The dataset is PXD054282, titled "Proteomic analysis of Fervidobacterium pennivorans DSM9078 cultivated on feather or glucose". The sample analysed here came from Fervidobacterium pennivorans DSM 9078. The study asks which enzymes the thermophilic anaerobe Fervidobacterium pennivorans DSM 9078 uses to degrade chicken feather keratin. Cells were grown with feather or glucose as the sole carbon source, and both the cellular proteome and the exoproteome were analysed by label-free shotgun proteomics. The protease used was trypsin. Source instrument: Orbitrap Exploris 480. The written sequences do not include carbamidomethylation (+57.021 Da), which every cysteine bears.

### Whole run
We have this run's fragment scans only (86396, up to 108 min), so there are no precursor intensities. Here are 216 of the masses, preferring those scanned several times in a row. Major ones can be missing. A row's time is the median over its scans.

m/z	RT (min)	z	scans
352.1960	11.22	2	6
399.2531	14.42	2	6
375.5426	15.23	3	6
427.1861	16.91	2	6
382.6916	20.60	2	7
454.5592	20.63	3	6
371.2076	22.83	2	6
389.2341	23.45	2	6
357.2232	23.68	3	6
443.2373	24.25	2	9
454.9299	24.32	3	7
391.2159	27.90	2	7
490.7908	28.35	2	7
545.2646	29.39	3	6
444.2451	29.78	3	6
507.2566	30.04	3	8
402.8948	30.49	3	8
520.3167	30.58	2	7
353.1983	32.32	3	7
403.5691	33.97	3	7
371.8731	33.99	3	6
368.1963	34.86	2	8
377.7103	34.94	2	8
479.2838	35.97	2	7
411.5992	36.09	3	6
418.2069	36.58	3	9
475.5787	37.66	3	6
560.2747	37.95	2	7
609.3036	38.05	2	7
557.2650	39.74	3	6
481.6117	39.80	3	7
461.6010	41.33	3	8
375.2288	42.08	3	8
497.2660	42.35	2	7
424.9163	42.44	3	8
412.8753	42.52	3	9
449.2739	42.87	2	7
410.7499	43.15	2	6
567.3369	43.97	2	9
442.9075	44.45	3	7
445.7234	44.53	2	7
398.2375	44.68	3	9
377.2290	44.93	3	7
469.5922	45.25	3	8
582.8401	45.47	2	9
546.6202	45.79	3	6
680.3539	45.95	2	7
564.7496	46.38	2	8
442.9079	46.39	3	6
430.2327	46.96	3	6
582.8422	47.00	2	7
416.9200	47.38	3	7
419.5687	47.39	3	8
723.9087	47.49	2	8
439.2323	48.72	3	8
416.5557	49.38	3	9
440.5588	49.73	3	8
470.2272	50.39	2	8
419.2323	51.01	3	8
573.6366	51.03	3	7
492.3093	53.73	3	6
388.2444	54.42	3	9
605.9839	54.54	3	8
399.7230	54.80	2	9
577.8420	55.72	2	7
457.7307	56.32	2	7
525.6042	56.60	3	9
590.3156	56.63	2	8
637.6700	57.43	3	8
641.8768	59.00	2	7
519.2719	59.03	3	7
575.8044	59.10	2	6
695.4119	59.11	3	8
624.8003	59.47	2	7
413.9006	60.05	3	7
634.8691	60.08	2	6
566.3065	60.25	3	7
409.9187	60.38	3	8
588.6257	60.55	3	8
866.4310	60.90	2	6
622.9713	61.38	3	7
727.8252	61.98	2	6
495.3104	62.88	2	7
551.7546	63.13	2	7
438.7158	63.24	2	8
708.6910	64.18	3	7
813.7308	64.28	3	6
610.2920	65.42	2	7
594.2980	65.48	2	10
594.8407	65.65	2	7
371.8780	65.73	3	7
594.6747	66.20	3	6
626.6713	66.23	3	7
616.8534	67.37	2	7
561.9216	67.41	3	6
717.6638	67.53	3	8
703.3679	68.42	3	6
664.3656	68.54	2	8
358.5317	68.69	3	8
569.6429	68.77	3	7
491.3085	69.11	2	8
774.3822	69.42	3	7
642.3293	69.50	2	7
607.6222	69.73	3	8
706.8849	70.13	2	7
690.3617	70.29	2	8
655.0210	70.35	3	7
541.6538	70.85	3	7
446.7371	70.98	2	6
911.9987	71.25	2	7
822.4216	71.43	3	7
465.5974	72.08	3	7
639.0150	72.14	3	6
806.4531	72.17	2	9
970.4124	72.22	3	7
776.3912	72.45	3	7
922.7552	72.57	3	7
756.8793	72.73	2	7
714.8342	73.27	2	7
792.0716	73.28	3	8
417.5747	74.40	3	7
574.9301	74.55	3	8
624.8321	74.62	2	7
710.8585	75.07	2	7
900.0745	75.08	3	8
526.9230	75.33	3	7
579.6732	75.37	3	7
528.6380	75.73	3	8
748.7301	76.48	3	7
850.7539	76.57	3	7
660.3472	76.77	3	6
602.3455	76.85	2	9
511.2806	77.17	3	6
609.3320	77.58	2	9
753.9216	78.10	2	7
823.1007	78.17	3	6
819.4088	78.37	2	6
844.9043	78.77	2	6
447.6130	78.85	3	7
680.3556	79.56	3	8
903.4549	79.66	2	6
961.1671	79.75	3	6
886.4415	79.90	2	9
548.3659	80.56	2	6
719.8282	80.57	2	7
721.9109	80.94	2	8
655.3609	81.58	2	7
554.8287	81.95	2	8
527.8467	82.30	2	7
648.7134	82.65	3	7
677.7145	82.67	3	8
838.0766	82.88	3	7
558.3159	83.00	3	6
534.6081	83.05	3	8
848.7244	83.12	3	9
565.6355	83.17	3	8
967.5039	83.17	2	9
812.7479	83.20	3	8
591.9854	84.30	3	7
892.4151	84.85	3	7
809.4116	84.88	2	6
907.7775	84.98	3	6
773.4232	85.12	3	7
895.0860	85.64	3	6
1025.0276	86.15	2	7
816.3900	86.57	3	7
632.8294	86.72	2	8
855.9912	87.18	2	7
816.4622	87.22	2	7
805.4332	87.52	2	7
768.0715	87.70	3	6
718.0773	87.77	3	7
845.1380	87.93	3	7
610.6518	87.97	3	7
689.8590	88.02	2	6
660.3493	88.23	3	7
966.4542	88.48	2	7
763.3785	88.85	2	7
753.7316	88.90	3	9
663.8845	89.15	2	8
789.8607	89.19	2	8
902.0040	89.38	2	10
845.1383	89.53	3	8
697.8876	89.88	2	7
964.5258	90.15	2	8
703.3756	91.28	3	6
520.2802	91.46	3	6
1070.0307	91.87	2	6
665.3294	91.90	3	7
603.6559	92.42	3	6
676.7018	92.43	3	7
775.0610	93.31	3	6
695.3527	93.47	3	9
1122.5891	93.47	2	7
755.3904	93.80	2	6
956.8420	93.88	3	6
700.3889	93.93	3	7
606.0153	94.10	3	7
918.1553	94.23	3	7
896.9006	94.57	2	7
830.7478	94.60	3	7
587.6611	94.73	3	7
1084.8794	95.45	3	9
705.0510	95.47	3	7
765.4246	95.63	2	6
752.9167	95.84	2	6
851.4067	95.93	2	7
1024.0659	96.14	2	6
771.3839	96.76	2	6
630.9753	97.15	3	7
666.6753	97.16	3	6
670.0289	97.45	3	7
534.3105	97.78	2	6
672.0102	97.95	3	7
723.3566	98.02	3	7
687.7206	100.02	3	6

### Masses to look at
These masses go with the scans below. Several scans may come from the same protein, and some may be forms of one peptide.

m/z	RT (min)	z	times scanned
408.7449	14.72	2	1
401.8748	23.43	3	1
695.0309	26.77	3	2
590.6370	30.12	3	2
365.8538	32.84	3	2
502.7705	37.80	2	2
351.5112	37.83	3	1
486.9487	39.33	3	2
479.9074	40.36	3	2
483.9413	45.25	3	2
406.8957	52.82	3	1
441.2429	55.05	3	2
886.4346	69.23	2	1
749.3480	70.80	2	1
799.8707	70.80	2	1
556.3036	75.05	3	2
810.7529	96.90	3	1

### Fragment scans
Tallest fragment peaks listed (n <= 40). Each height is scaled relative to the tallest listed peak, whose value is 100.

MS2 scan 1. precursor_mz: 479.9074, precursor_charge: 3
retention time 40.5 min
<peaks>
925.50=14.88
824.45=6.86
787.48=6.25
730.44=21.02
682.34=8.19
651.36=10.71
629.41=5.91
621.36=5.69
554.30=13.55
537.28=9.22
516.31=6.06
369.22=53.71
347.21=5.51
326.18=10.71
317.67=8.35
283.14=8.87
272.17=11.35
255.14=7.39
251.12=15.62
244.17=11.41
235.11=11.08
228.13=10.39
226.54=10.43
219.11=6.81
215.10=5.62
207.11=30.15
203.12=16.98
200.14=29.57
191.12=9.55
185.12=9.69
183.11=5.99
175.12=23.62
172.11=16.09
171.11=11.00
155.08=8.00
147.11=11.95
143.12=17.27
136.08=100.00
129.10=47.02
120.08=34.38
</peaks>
Explained peaks: 147.11: y1+; 244.17: y2+; 824.45: y7+; 925.50: y8+; 235.11: b2+; 129.10: y1-H2O+; 207.11: a2+; 120.08: imm(F); 136.08: imm(Y)
Top candidate: YAFMTSTTKYPK
Estimated probability: 80%
Source protein: ABC-type sugar transport system, periplasmic component (Ferpe_0452, H9UAP9), if the peptide is right

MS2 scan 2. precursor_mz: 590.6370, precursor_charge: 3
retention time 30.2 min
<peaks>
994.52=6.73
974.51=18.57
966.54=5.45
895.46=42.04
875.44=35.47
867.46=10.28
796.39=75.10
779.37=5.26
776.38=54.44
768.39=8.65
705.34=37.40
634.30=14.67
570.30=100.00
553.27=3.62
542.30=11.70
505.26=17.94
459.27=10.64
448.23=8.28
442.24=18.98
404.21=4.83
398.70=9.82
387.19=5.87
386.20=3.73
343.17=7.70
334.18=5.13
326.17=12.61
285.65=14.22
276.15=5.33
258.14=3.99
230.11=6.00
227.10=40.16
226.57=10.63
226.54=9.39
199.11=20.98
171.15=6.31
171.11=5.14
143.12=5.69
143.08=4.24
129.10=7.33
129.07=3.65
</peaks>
Explained peaks: 276.15: y2+; 404.21: y3+; 505.26: y4+; 634.30: y5+; 705.34: y6+; 776.38: y7+; 875.44: y8+; 974.51: y9+; 343.17: b3+; 442.24: b4+; 570.30: b5+; 285.65: b5++; 334.18: b6++; 796.39: b7+; 398.70: b7++; 895.46: b8+; 448.23: b8++; 994.52: b9+; 129.10: y1-H2O+; 258.14: y2-H2O+; 386.20: y3-H2O+; 387.19: y3-NH3+; 553.27: b5-NH3+; 779.37: b7-NH3+; 542.30: a5+; 768.39: a7+; 867.46: a8+; 966.54: a9+; 143.08: int AA; 143.12: int VA-CO; 171.11: int VA; 199.11: int PE-CO; 227.10: int PE; 230.11: int TQ; 326.17: int PEV
Top candidate: RGEVQPEVVAAETQEK
Estimated probability: 99%
Source protein: ABC-type sugar transport system, periplasmic component (Ferpe_0452, H9UAP9)

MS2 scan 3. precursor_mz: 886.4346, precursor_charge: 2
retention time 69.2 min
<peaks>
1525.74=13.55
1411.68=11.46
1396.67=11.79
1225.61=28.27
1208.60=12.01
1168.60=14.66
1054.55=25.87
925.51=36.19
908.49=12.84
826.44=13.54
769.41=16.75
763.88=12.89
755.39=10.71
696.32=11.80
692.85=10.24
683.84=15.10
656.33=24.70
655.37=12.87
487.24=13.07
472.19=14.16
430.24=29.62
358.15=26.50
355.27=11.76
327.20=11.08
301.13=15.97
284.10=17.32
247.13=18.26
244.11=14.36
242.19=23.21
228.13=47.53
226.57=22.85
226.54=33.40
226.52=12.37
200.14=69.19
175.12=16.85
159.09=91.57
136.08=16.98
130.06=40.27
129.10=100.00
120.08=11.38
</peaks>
Explained peaks: 247.13: y2+; 242.19: b2+; 355.27: b3+; 655.37: b6+; 769.41: b7+; 826.44: b8+; 925.51: b9+; 1054.55: b10+; 1168.60: b11+; 1225.61: b12+; 1411.68: b13+; 1525.74: b14+; 908.49: b9-NH3+; 1208.60: b12-NH3+; 358.15: int NGW; 472.19: int NGWN; 159.09: imm(W)
Top candidate: LKIDNANGVENGWNID
Estimated probability: 98%
Source protein: ABC-type sugar transport system, periplasmic component (Ferpe_0452, H9UAP9)

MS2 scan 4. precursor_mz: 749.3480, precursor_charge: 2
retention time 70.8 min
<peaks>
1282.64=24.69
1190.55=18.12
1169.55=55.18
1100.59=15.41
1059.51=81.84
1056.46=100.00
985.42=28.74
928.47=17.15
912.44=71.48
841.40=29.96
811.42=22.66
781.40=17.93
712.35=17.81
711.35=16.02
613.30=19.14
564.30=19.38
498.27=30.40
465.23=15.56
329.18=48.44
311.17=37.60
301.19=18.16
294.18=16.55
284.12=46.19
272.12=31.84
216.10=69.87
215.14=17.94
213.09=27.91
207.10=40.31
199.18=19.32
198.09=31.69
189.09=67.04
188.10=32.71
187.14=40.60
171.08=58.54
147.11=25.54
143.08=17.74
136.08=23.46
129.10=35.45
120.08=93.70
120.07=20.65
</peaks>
Explained peaks: 120.07: y1+; 207.10: y2+; 465.23: b4+; 564.30: b5+; 841.40: b7+; 912.44: b8+; 1059.51: b9+; 1190.55: b10+; 189.09: y2-H2O+; 120.08: imm(F); 136.08: imm(Y)
Top candidate: MPVHVNYAFMTST
Estimated probability: 99%
Source protein: ABC-type sugar transport system, periplasmic component (Ferpe_0452, H9UAP9)

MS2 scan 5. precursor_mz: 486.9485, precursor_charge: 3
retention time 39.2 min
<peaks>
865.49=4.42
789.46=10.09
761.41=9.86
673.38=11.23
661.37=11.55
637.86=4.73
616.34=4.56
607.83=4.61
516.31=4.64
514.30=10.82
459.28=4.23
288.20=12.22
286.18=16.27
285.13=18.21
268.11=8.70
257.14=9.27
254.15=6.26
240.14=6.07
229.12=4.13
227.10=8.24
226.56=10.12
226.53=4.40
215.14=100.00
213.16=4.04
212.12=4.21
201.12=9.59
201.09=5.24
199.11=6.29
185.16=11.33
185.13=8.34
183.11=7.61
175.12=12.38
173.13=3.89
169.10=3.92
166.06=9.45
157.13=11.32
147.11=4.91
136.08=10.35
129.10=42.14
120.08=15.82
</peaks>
Explained peaks: 175.12: y1+; 288.20: y2+; 514.30: y4+; 661.37: y5+; 789.46: y6+; 459.28: y7++; 637.86: y10++; 673.38: y11++; 185.13: b2+; 157.13: a2+; 286.18: a3+; 120.08: imm(F)
Top candidate: LAEVEKKFPELR
Estimated probability: 99%
Source protein: ABC-type sugar transport system, periplasmic component (Ferpe_0452, H9UAP9)

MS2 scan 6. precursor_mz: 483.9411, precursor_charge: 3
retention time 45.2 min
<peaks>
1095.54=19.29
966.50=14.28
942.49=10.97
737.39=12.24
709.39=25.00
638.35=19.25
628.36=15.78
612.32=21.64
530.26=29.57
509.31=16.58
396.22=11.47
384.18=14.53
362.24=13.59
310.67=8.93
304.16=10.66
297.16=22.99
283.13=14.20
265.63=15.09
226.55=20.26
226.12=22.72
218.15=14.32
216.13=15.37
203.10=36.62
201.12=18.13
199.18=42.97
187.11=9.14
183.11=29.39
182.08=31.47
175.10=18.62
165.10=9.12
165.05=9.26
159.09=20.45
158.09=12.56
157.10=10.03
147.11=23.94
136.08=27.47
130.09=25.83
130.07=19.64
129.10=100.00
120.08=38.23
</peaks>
Explained peaks: 147.11: y1+; 362.24: y3+; 509.31: y4+; 638.35: y5+; 709.39: y6+; 966.50: y8+; 1095.54: y9+; 612.32: y10++; 129.10: y1-H2O+; 130.09: y1-NH3+; 310.67: y5-H2O++; 199.18: a2+; 120.08: imm(F); 159.09: imm(W)
Top candidate: IIKEAWAEFSKK
Estimated probability: 99%
Source protein: ABC-type sugar transport system, periplasmic component (Ferpe_0452, H9UAP9)

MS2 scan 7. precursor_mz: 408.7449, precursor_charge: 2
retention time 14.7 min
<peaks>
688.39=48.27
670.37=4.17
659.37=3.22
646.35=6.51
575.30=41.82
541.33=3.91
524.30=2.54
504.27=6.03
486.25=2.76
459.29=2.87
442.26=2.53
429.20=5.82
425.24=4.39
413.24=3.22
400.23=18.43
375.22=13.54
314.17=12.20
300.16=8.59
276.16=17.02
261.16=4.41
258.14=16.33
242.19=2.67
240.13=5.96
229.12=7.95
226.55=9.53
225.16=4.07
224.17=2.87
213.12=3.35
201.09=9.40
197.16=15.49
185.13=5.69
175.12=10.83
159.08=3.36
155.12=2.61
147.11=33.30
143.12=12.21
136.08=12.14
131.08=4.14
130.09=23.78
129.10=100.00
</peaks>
Explained peaks: 147.11: y1+; 276.16: y2+; 375.22: y3+; 504.27: y4+; 575.30: y5+; 688.39: y6+; 242.19: b2+; 442.26: b4+; 541.33: b5+; 670.37: b6+; 129.10: y1-H2O+; 130.09: y1-NH3+; 258.14: y2-H2O+; 486.25: y4-H2O+; 224.17: b2-H2O+; 225.16: b2-NH3+; 425.24: b4-NH3+; 213.12: b4-NH3++; 400.23: p-NH3++; 185.13: int LA; 201.09: int AE; 229.12: int EV; 300.16: int AEV; 314.17: int LAE; 413.24: int LAEV
Top candidate: KLAEVEK
Estimated probability: 99%
Source protein: ABC-type sugar transport system, periplasmic component (Ferpe_0452, H9UAP9)

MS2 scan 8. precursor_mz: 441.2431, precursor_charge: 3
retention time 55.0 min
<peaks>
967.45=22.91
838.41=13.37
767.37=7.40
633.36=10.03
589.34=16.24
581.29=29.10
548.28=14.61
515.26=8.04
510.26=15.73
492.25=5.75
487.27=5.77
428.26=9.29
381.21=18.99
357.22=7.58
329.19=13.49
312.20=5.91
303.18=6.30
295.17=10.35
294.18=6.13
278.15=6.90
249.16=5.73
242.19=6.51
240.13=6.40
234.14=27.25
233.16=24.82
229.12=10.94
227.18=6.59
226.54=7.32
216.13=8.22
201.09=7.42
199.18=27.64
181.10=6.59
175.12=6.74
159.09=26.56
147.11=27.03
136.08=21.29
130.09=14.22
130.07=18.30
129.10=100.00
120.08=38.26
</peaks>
Compared with scan 6, the neutral mass is about 128.09 Da lighter. Shared peaks include scan 6's y1+. Moved by the same mass: that scan's y3+ to 234.14 (y2+ here), y4+ to 381.21 (y3+ here), y5+ to 510.26 (y4+ here), y6+ to 581.29 (y5+ here), y8+ to 838.41 (y7+ here).
Explained peaks: 147.11: y1+; 234.14: y2+; 381.21: y3+; 510.26: y4+; 581.29: y5+; 767.37: y6+; 838.41: y7+; 967.45: y8+; 548.28: y9++; 227.18: b2+; 129.10: y1-H2O+; 130.09: y1-NH3+; 216.13: y2-H2O+; 199.18: a2+; 201.09: int EA; 242.19: int IK; 515.26: int KEAW; 120.08: imm(F); 159.09: imm(W)
Top candidate: IIKEAWAEFSK
Estimated probability: 99%
Source protein: ABC-type sugar transport system, periplasmic component (Ferpe_0452, H9UAP9)

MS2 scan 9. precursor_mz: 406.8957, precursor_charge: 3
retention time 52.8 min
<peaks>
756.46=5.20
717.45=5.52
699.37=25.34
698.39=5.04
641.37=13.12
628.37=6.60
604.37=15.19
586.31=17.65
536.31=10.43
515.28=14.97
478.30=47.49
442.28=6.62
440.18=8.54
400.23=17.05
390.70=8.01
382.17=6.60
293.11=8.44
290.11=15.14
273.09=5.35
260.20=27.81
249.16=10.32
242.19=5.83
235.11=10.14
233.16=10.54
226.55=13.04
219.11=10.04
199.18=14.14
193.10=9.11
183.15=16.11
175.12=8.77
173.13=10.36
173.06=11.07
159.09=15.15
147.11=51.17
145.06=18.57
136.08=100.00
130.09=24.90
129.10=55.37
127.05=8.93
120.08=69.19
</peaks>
Explained peaks: 147.11: y1+; 515.28: y5+; 628.37: y6+; 756.46: y7+; 536.31: y10++; 129.10: y1-H2O+; 130.09: y1-NH3+; 235.11: a2+; 120.08: imm(F)
Top candidate: FDSLKIPDGVK
Estimated probability: 99%
Source protein: ABC-type sugar transport system, periplasmic component (Ferpe_0452, H9UAP9)

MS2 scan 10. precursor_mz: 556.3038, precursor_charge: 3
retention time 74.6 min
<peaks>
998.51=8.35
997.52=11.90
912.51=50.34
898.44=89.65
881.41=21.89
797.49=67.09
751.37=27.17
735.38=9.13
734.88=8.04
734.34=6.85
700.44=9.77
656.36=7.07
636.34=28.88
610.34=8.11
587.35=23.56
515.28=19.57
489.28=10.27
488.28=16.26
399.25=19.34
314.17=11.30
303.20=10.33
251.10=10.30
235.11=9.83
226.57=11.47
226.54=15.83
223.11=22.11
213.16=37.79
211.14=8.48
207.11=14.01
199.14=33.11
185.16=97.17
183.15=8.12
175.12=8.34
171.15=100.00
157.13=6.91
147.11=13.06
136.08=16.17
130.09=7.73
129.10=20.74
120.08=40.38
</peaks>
Explained peaks: 147.11: y1+; 303.20: y3+; 515.28: y5+; 734.88: y13++; 199.14: b2+; 129.10: y1-H2O+; 130.09: y1-NH3+; 171.15: a2+; 120.08: imm(F); 136.08: imm(Y)
Top candidate: VVSYFDSLKIPDGVK
Estimated probability: 55%
Source protein: ABC-type sugar transport system, periplasmic component (Ferpe_0452, H9UAP9), if the peptide is right

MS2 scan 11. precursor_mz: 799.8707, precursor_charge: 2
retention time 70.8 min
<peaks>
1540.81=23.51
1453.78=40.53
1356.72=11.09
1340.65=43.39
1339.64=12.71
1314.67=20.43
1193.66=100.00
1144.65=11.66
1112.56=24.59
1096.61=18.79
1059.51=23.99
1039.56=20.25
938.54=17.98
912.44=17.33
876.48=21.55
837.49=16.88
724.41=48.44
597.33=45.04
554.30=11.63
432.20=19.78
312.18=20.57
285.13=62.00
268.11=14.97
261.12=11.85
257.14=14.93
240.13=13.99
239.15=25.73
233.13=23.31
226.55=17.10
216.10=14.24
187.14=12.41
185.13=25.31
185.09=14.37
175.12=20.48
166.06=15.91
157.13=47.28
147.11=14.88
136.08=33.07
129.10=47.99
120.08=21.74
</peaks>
Explained peaks: 912.44: b8+; 1059.51: b9+; 120.08: imm(F); 136.08: imm(Y)
Top candidate: MPVHVNYAFMTSTT
Estimated probability: 60%
Source protein: ABC-type sugar transport system, periplasmic component (Ferpe_0452, H9UAP9), if the peptide is right

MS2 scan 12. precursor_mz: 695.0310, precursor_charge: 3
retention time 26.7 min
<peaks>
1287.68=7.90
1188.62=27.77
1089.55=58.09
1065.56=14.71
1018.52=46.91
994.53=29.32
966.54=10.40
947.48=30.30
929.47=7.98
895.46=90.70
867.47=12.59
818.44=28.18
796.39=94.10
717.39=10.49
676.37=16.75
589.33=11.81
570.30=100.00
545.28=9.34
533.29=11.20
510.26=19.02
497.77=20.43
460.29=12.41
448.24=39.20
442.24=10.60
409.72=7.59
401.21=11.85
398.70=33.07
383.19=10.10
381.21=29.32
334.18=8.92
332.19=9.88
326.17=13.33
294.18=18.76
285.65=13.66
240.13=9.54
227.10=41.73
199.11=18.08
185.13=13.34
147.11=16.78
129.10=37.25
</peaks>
Compared with scan 2, this peptide measures about 313.18 Da heavier. Recurring here: scan 2's b5+, b5++, b6++, b7+, b7++, b8+, b8++ and b9+. Shifted by that mass: that scan's y2+ to 589.33 (y5+ here), y3+ to 717.39 (y6+ here), y4+ to 818.44 (y7+ here), y5+ to 947.48 (y8+ here), y6+ to 1018.52 (y9+ here).
Explained peaks: 147.11: y1+; 332.19: y3+; 460.29: y4+; 589.33: y5+; 717.39: y6+; 818.44: y7+; 409.72: y7++; 947.48: y8+; 1018.52: y9+; 1089.55: y10+; 545.28: y10++; 1188.62: y11+; 1287.68: y12+; 442.24: b4+; 570.30: b5+; 285.65: b5++; 334.18: b6++; 796.39: b7+; 398.70: b7++; 895.46: b8+; 448.24: b8++; 994.53: b9+; 497.77: b9++; 1065.56: b10+; 533.29: b10++; 129.10: y1-H2O+; 401.21: y7-NH3++; 929.47: y8-H2O+; 867.47: a8+; 966.54: a9+; 199.11: int PE-CO; 227.10: int PE; 326.17: int PEV
Top candidate: RGEVQPEVVAAETQEKANK
Estimated probability: 99%
Source protein: ABC-type sugar transport system, periplasmic component (Ferpe_0452, H9UAP9)

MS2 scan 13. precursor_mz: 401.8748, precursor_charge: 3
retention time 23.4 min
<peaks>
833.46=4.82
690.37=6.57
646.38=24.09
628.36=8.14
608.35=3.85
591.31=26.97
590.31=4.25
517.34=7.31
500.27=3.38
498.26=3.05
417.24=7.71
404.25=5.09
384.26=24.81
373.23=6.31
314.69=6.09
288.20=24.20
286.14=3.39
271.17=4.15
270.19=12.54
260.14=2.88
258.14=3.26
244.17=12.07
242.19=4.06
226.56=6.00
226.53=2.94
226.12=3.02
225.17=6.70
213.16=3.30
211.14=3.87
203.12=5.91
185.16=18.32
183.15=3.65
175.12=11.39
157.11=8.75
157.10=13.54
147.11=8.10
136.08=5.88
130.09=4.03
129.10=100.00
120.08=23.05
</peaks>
Explained peaks: 147.11: y1+; 244.17: y2+; 129.10: y1-H2O+; 130.09: y1-NH3+; 120.08: imm(F); 136.08: imm(Y)
Top candidate: FMTSTTKYPK
Estimated probability: 35%
Source protein: ABC-type sugar transport system, periplasmic component (Ferpe_0452, H9UAP9), if the peptide is right

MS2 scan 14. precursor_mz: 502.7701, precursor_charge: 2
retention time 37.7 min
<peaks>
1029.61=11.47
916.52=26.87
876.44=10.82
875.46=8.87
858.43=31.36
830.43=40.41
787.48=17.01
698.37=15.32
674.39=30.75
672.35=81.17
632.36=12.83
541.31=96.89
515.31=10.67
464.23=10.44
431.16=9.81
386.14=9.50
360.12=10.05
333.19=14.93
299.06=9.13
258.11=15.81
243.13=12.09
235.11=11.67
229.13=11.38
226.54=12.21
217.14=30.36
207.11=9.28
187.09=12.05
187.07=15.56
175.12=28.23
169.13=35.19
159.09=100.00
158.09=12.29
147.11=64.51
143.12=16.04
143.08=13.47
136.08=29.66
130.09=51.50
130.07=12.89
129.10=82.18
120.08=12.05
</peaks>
Explained peaks: 147.11: y1+; 333.19: y2+; 464.23: y3+; 541.31: b5+; 672.35: b6+; 858.43: b7+; 129.10: y1-H2O+; 130.09: y1-NH3+; 143.12: a2+; 830.43: a7+; 159.09: imm(W)
Top candidate: AVRVDMWK
Estimated probability: 90%
Source protein: ABC-type sugar transport system, periplasmic component (Ferpe_0452, H9UAP9)

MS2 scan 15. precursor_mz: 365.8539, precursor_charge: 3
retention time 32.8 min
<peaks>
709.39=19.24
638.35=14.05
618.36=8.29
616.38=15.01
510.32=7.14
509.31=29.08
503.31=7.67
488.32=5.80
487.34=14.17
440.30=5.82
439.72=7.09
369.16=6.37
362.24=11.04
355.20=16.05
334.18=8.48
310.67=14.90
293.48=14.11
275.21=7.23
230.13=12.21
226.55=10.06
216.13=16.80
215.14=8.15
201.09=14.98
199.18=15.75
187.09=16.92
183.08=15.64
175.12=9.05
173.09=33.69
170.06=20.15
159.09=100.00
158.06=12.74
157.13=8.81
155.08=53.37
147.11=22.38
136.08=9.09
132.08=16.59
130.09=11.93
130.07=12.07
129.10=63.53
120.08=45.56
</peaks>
Relative to scan 6, the neutral mass is about 354.26 Da lighter. The peaks in common include scan 6's y1+, y3+, y4+, y5+ and y6+.
Explained peaks: 147.11: y1+; 275.21: y2+; 362.24: y3+; 509.31: y4+; 638.35: y5+; 709.39: y6+; 355.20: y6++; 201.09: b2+; 129.10: y1-H2O+; 130.09: y1-NH3+; 310.67: y5-H2O++; 439.72: y7-NH3++; 183.08: b2-H2O+; 369.16: b3-H2O+; 173.09: a2+; 216.13: int SK; 120.08: imm(F); 159.09: imm(W)
Top candidate: EAWAEFSKK
Estimated probability: 99%
Source protein: ABC-type sugar transport system, periplasmic component (Ferpe_0452, H9UAP9)

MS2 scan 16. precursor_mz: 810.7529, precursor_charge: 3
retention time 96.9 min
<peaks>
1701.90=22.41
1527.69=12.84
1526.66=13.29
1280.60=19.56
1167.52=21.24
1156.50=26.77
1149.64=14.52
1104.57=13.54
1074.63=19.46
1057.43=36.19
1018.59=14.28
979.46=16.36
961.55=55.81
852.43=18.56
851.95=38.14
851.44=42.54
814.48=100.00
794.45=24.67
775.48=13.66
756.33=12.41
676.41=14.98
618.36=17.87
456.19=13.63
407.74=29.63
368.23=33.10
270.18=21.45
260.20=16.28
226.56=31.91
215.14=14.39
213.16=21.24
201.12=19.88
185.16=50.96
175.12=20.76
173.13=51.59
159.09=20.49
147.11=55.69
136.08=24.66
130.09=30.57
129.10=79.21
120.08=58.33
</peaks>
Explained peaks: 175.12: y1+; 618.36: y5+; 814.48: y7+; 407.74: y7++; 961.55: y8+; 1074.63: y9+; 201.12: b2+; 173.13: a2+; 270.18: a3+; 456.19: int PGWD; 120.08: imm(F); 159.09: imm(W)
Top candidate: TVPGWDQATWDVIFPVSEKVR
Estimated probability: 90%
Source protein: ABC-type sugar transport system, periplasmic component (Ferpe_0452, H9UAP9)

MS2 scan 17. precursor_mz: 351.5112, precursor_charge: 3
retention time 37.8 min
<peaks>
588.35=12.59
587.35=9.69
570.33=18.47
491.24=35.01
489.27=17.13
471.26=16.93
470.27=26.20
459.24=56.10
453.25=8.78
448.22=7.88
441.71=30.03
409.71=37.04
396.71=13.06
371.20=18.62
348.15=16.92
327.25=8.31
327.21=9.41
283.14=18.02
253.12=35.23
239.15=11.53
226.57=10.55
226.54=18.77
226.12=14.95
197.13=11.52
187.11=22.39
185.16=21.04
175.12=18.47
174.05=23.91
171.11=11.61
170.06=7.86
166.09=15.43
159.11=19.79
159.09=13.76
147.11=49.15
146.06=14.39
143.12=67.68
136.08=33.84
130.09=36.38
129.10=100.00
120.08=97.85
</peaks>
Explained peaks: 147.11: y1+; 441.71: y6++; 491.24: y7++; 171.11: b2+; 327.21: b3+; 129.10: y1-H2O+; 130.09: y1-NH3+; 348.15: y2-NH3+; 448.22: y3-CH4SO+; 409.71: y6-CH4SO++; 459.24: y7-CH4SO++; 143.12: a2+; 371.20: int RVD; 470.27: int VRVD; 159.09: imm(W)
Top candidate: AVRVDM(+15.99)W(+31.99)K
Estimated probability: 90%
Source protein: ABC-type sugar transport system, periplasmic component (Ferpe_0452, H9UAP9)

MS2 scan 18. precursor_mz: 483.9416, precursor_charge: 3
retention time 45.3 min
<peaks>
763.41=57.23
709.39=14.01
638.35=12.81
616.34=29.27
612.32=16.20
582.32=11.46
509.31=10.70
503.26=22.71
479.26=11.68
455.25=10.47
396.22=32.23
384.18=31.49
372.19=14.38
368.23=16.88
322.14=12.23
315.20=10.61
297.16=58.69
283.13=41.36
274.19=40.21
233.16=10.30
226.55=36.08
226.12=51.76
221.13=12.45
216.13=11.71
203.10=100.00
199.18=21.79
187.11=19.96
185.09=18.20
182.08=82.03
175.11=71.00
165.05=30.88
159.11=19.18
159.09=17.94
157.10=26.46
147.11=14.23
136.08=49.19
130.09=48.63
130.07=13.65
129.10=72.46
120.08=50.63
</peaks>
The same precursor as scan 6 and at about the same time. Shared peaks include scan 6's y1+, y4+, y5+, y6+ and y10++.
Explained peaks: 147.11: y1+; 509.31: y4+; 638.35: y5+; 709.39: y6+; 612.32: y10++; 129.10: y1-H2O+; 130.09: y1-NH3+; 199.18: a2+; 120.08: imm(F); 159.09: imm(W)
Top candidate: IIKEAWAEFSKK
Estimated probability: 90%
Source protein: ABC-type sugar transport system, periplasmic component (Ferpe_0452, H9UAP9)

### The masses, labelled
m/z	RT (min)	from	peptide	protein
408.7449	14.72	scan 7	KLAEVEK	ABC-type sugar transport system, periplasmic component (H9UAP9)
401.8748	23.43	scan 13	FMTSTTKYPK (only a guess)	ABC-type sugar transport system, periplasmic component (H9UAP9), if the peptide is right
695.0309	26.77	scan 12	RGEVQPEVVAAETQEKANK	ABC-type sugar transport system, periplasmic component (H9UAP9)
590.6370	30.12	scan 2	RGEVQPEVVAAETQEK	ABC-type sugar transport system, periplasmic component (H9UAP9)
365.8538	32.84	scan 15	EAWAEFSKK	ABC-type sugar transport system, periplasmic component (H9UAP9)
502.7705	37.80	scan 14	AVRVDMWK	ABC-type sugar transport system, periplasmic component (H9UAP9)
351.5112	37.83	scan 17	AVRVDM(+15.99)W(+31.99)K	ABC-type sugar transport system, periplasmic component (H9UAP9)
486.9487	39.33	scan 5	LAEVEKKFPELR	ABC-type sugar transport system, periplasmic component (H9UAP9)
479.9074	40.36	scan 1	YAFMTSTTKYPK (uncertain)	ABC-type sugar transport system, periplasmic component (H9UAP9), if the peptide is right
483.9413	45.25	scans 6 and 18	IIKEAWAEFSKK	ABC-type sugar transport system, periplasmic component (H9UAP9)
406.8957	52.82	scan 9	FDSLKIPDGVK	ABC-type sugar transport system, periplasmic component (H9UAP9)
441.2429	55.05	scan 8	IIKEAWAEFSK	ABC-type sugar transport system, periplasmic component (H9UAP9)
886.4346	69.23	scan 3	LKIDNANGVENGWNID	ABC-type sugar transport system, periplasmic component (H9UAP9)
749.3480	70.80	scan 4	MPVHVNYAFMTST	ABC-type sugar transport system, periplasmic component (H9UAP9)
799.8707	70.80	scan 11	MPVHVNYAFMTSTT (uncertain)	ABC-type sugar transport system, periplasmic component (H9UAP9), if the peptide is right
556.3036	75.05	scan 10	VVSYFDSLKIPDGVK (uncertain)	ABC-type sugar transport system, periplasmic component (H9UAP9), if the peptide is right
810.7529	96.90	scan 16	TVPGWDQATWDVIFPVSEKVR	ABC-type sugar transport system, periplasmic component (H9UAP9)

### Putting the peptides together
- Scans 2, 3, 4, 5, 6, 7, 8, 9, 12, 14, 15, 16, 17 and 18: 12 peptides of ABC-type sugar transport system, periplasmic component (Ferpe_0452, H9UAP9). These scans cover residues 299-311, 336-351, 366-376 and 385-456 of its 462 residues. Scans 1, 10, 11 and 13 may belong here too.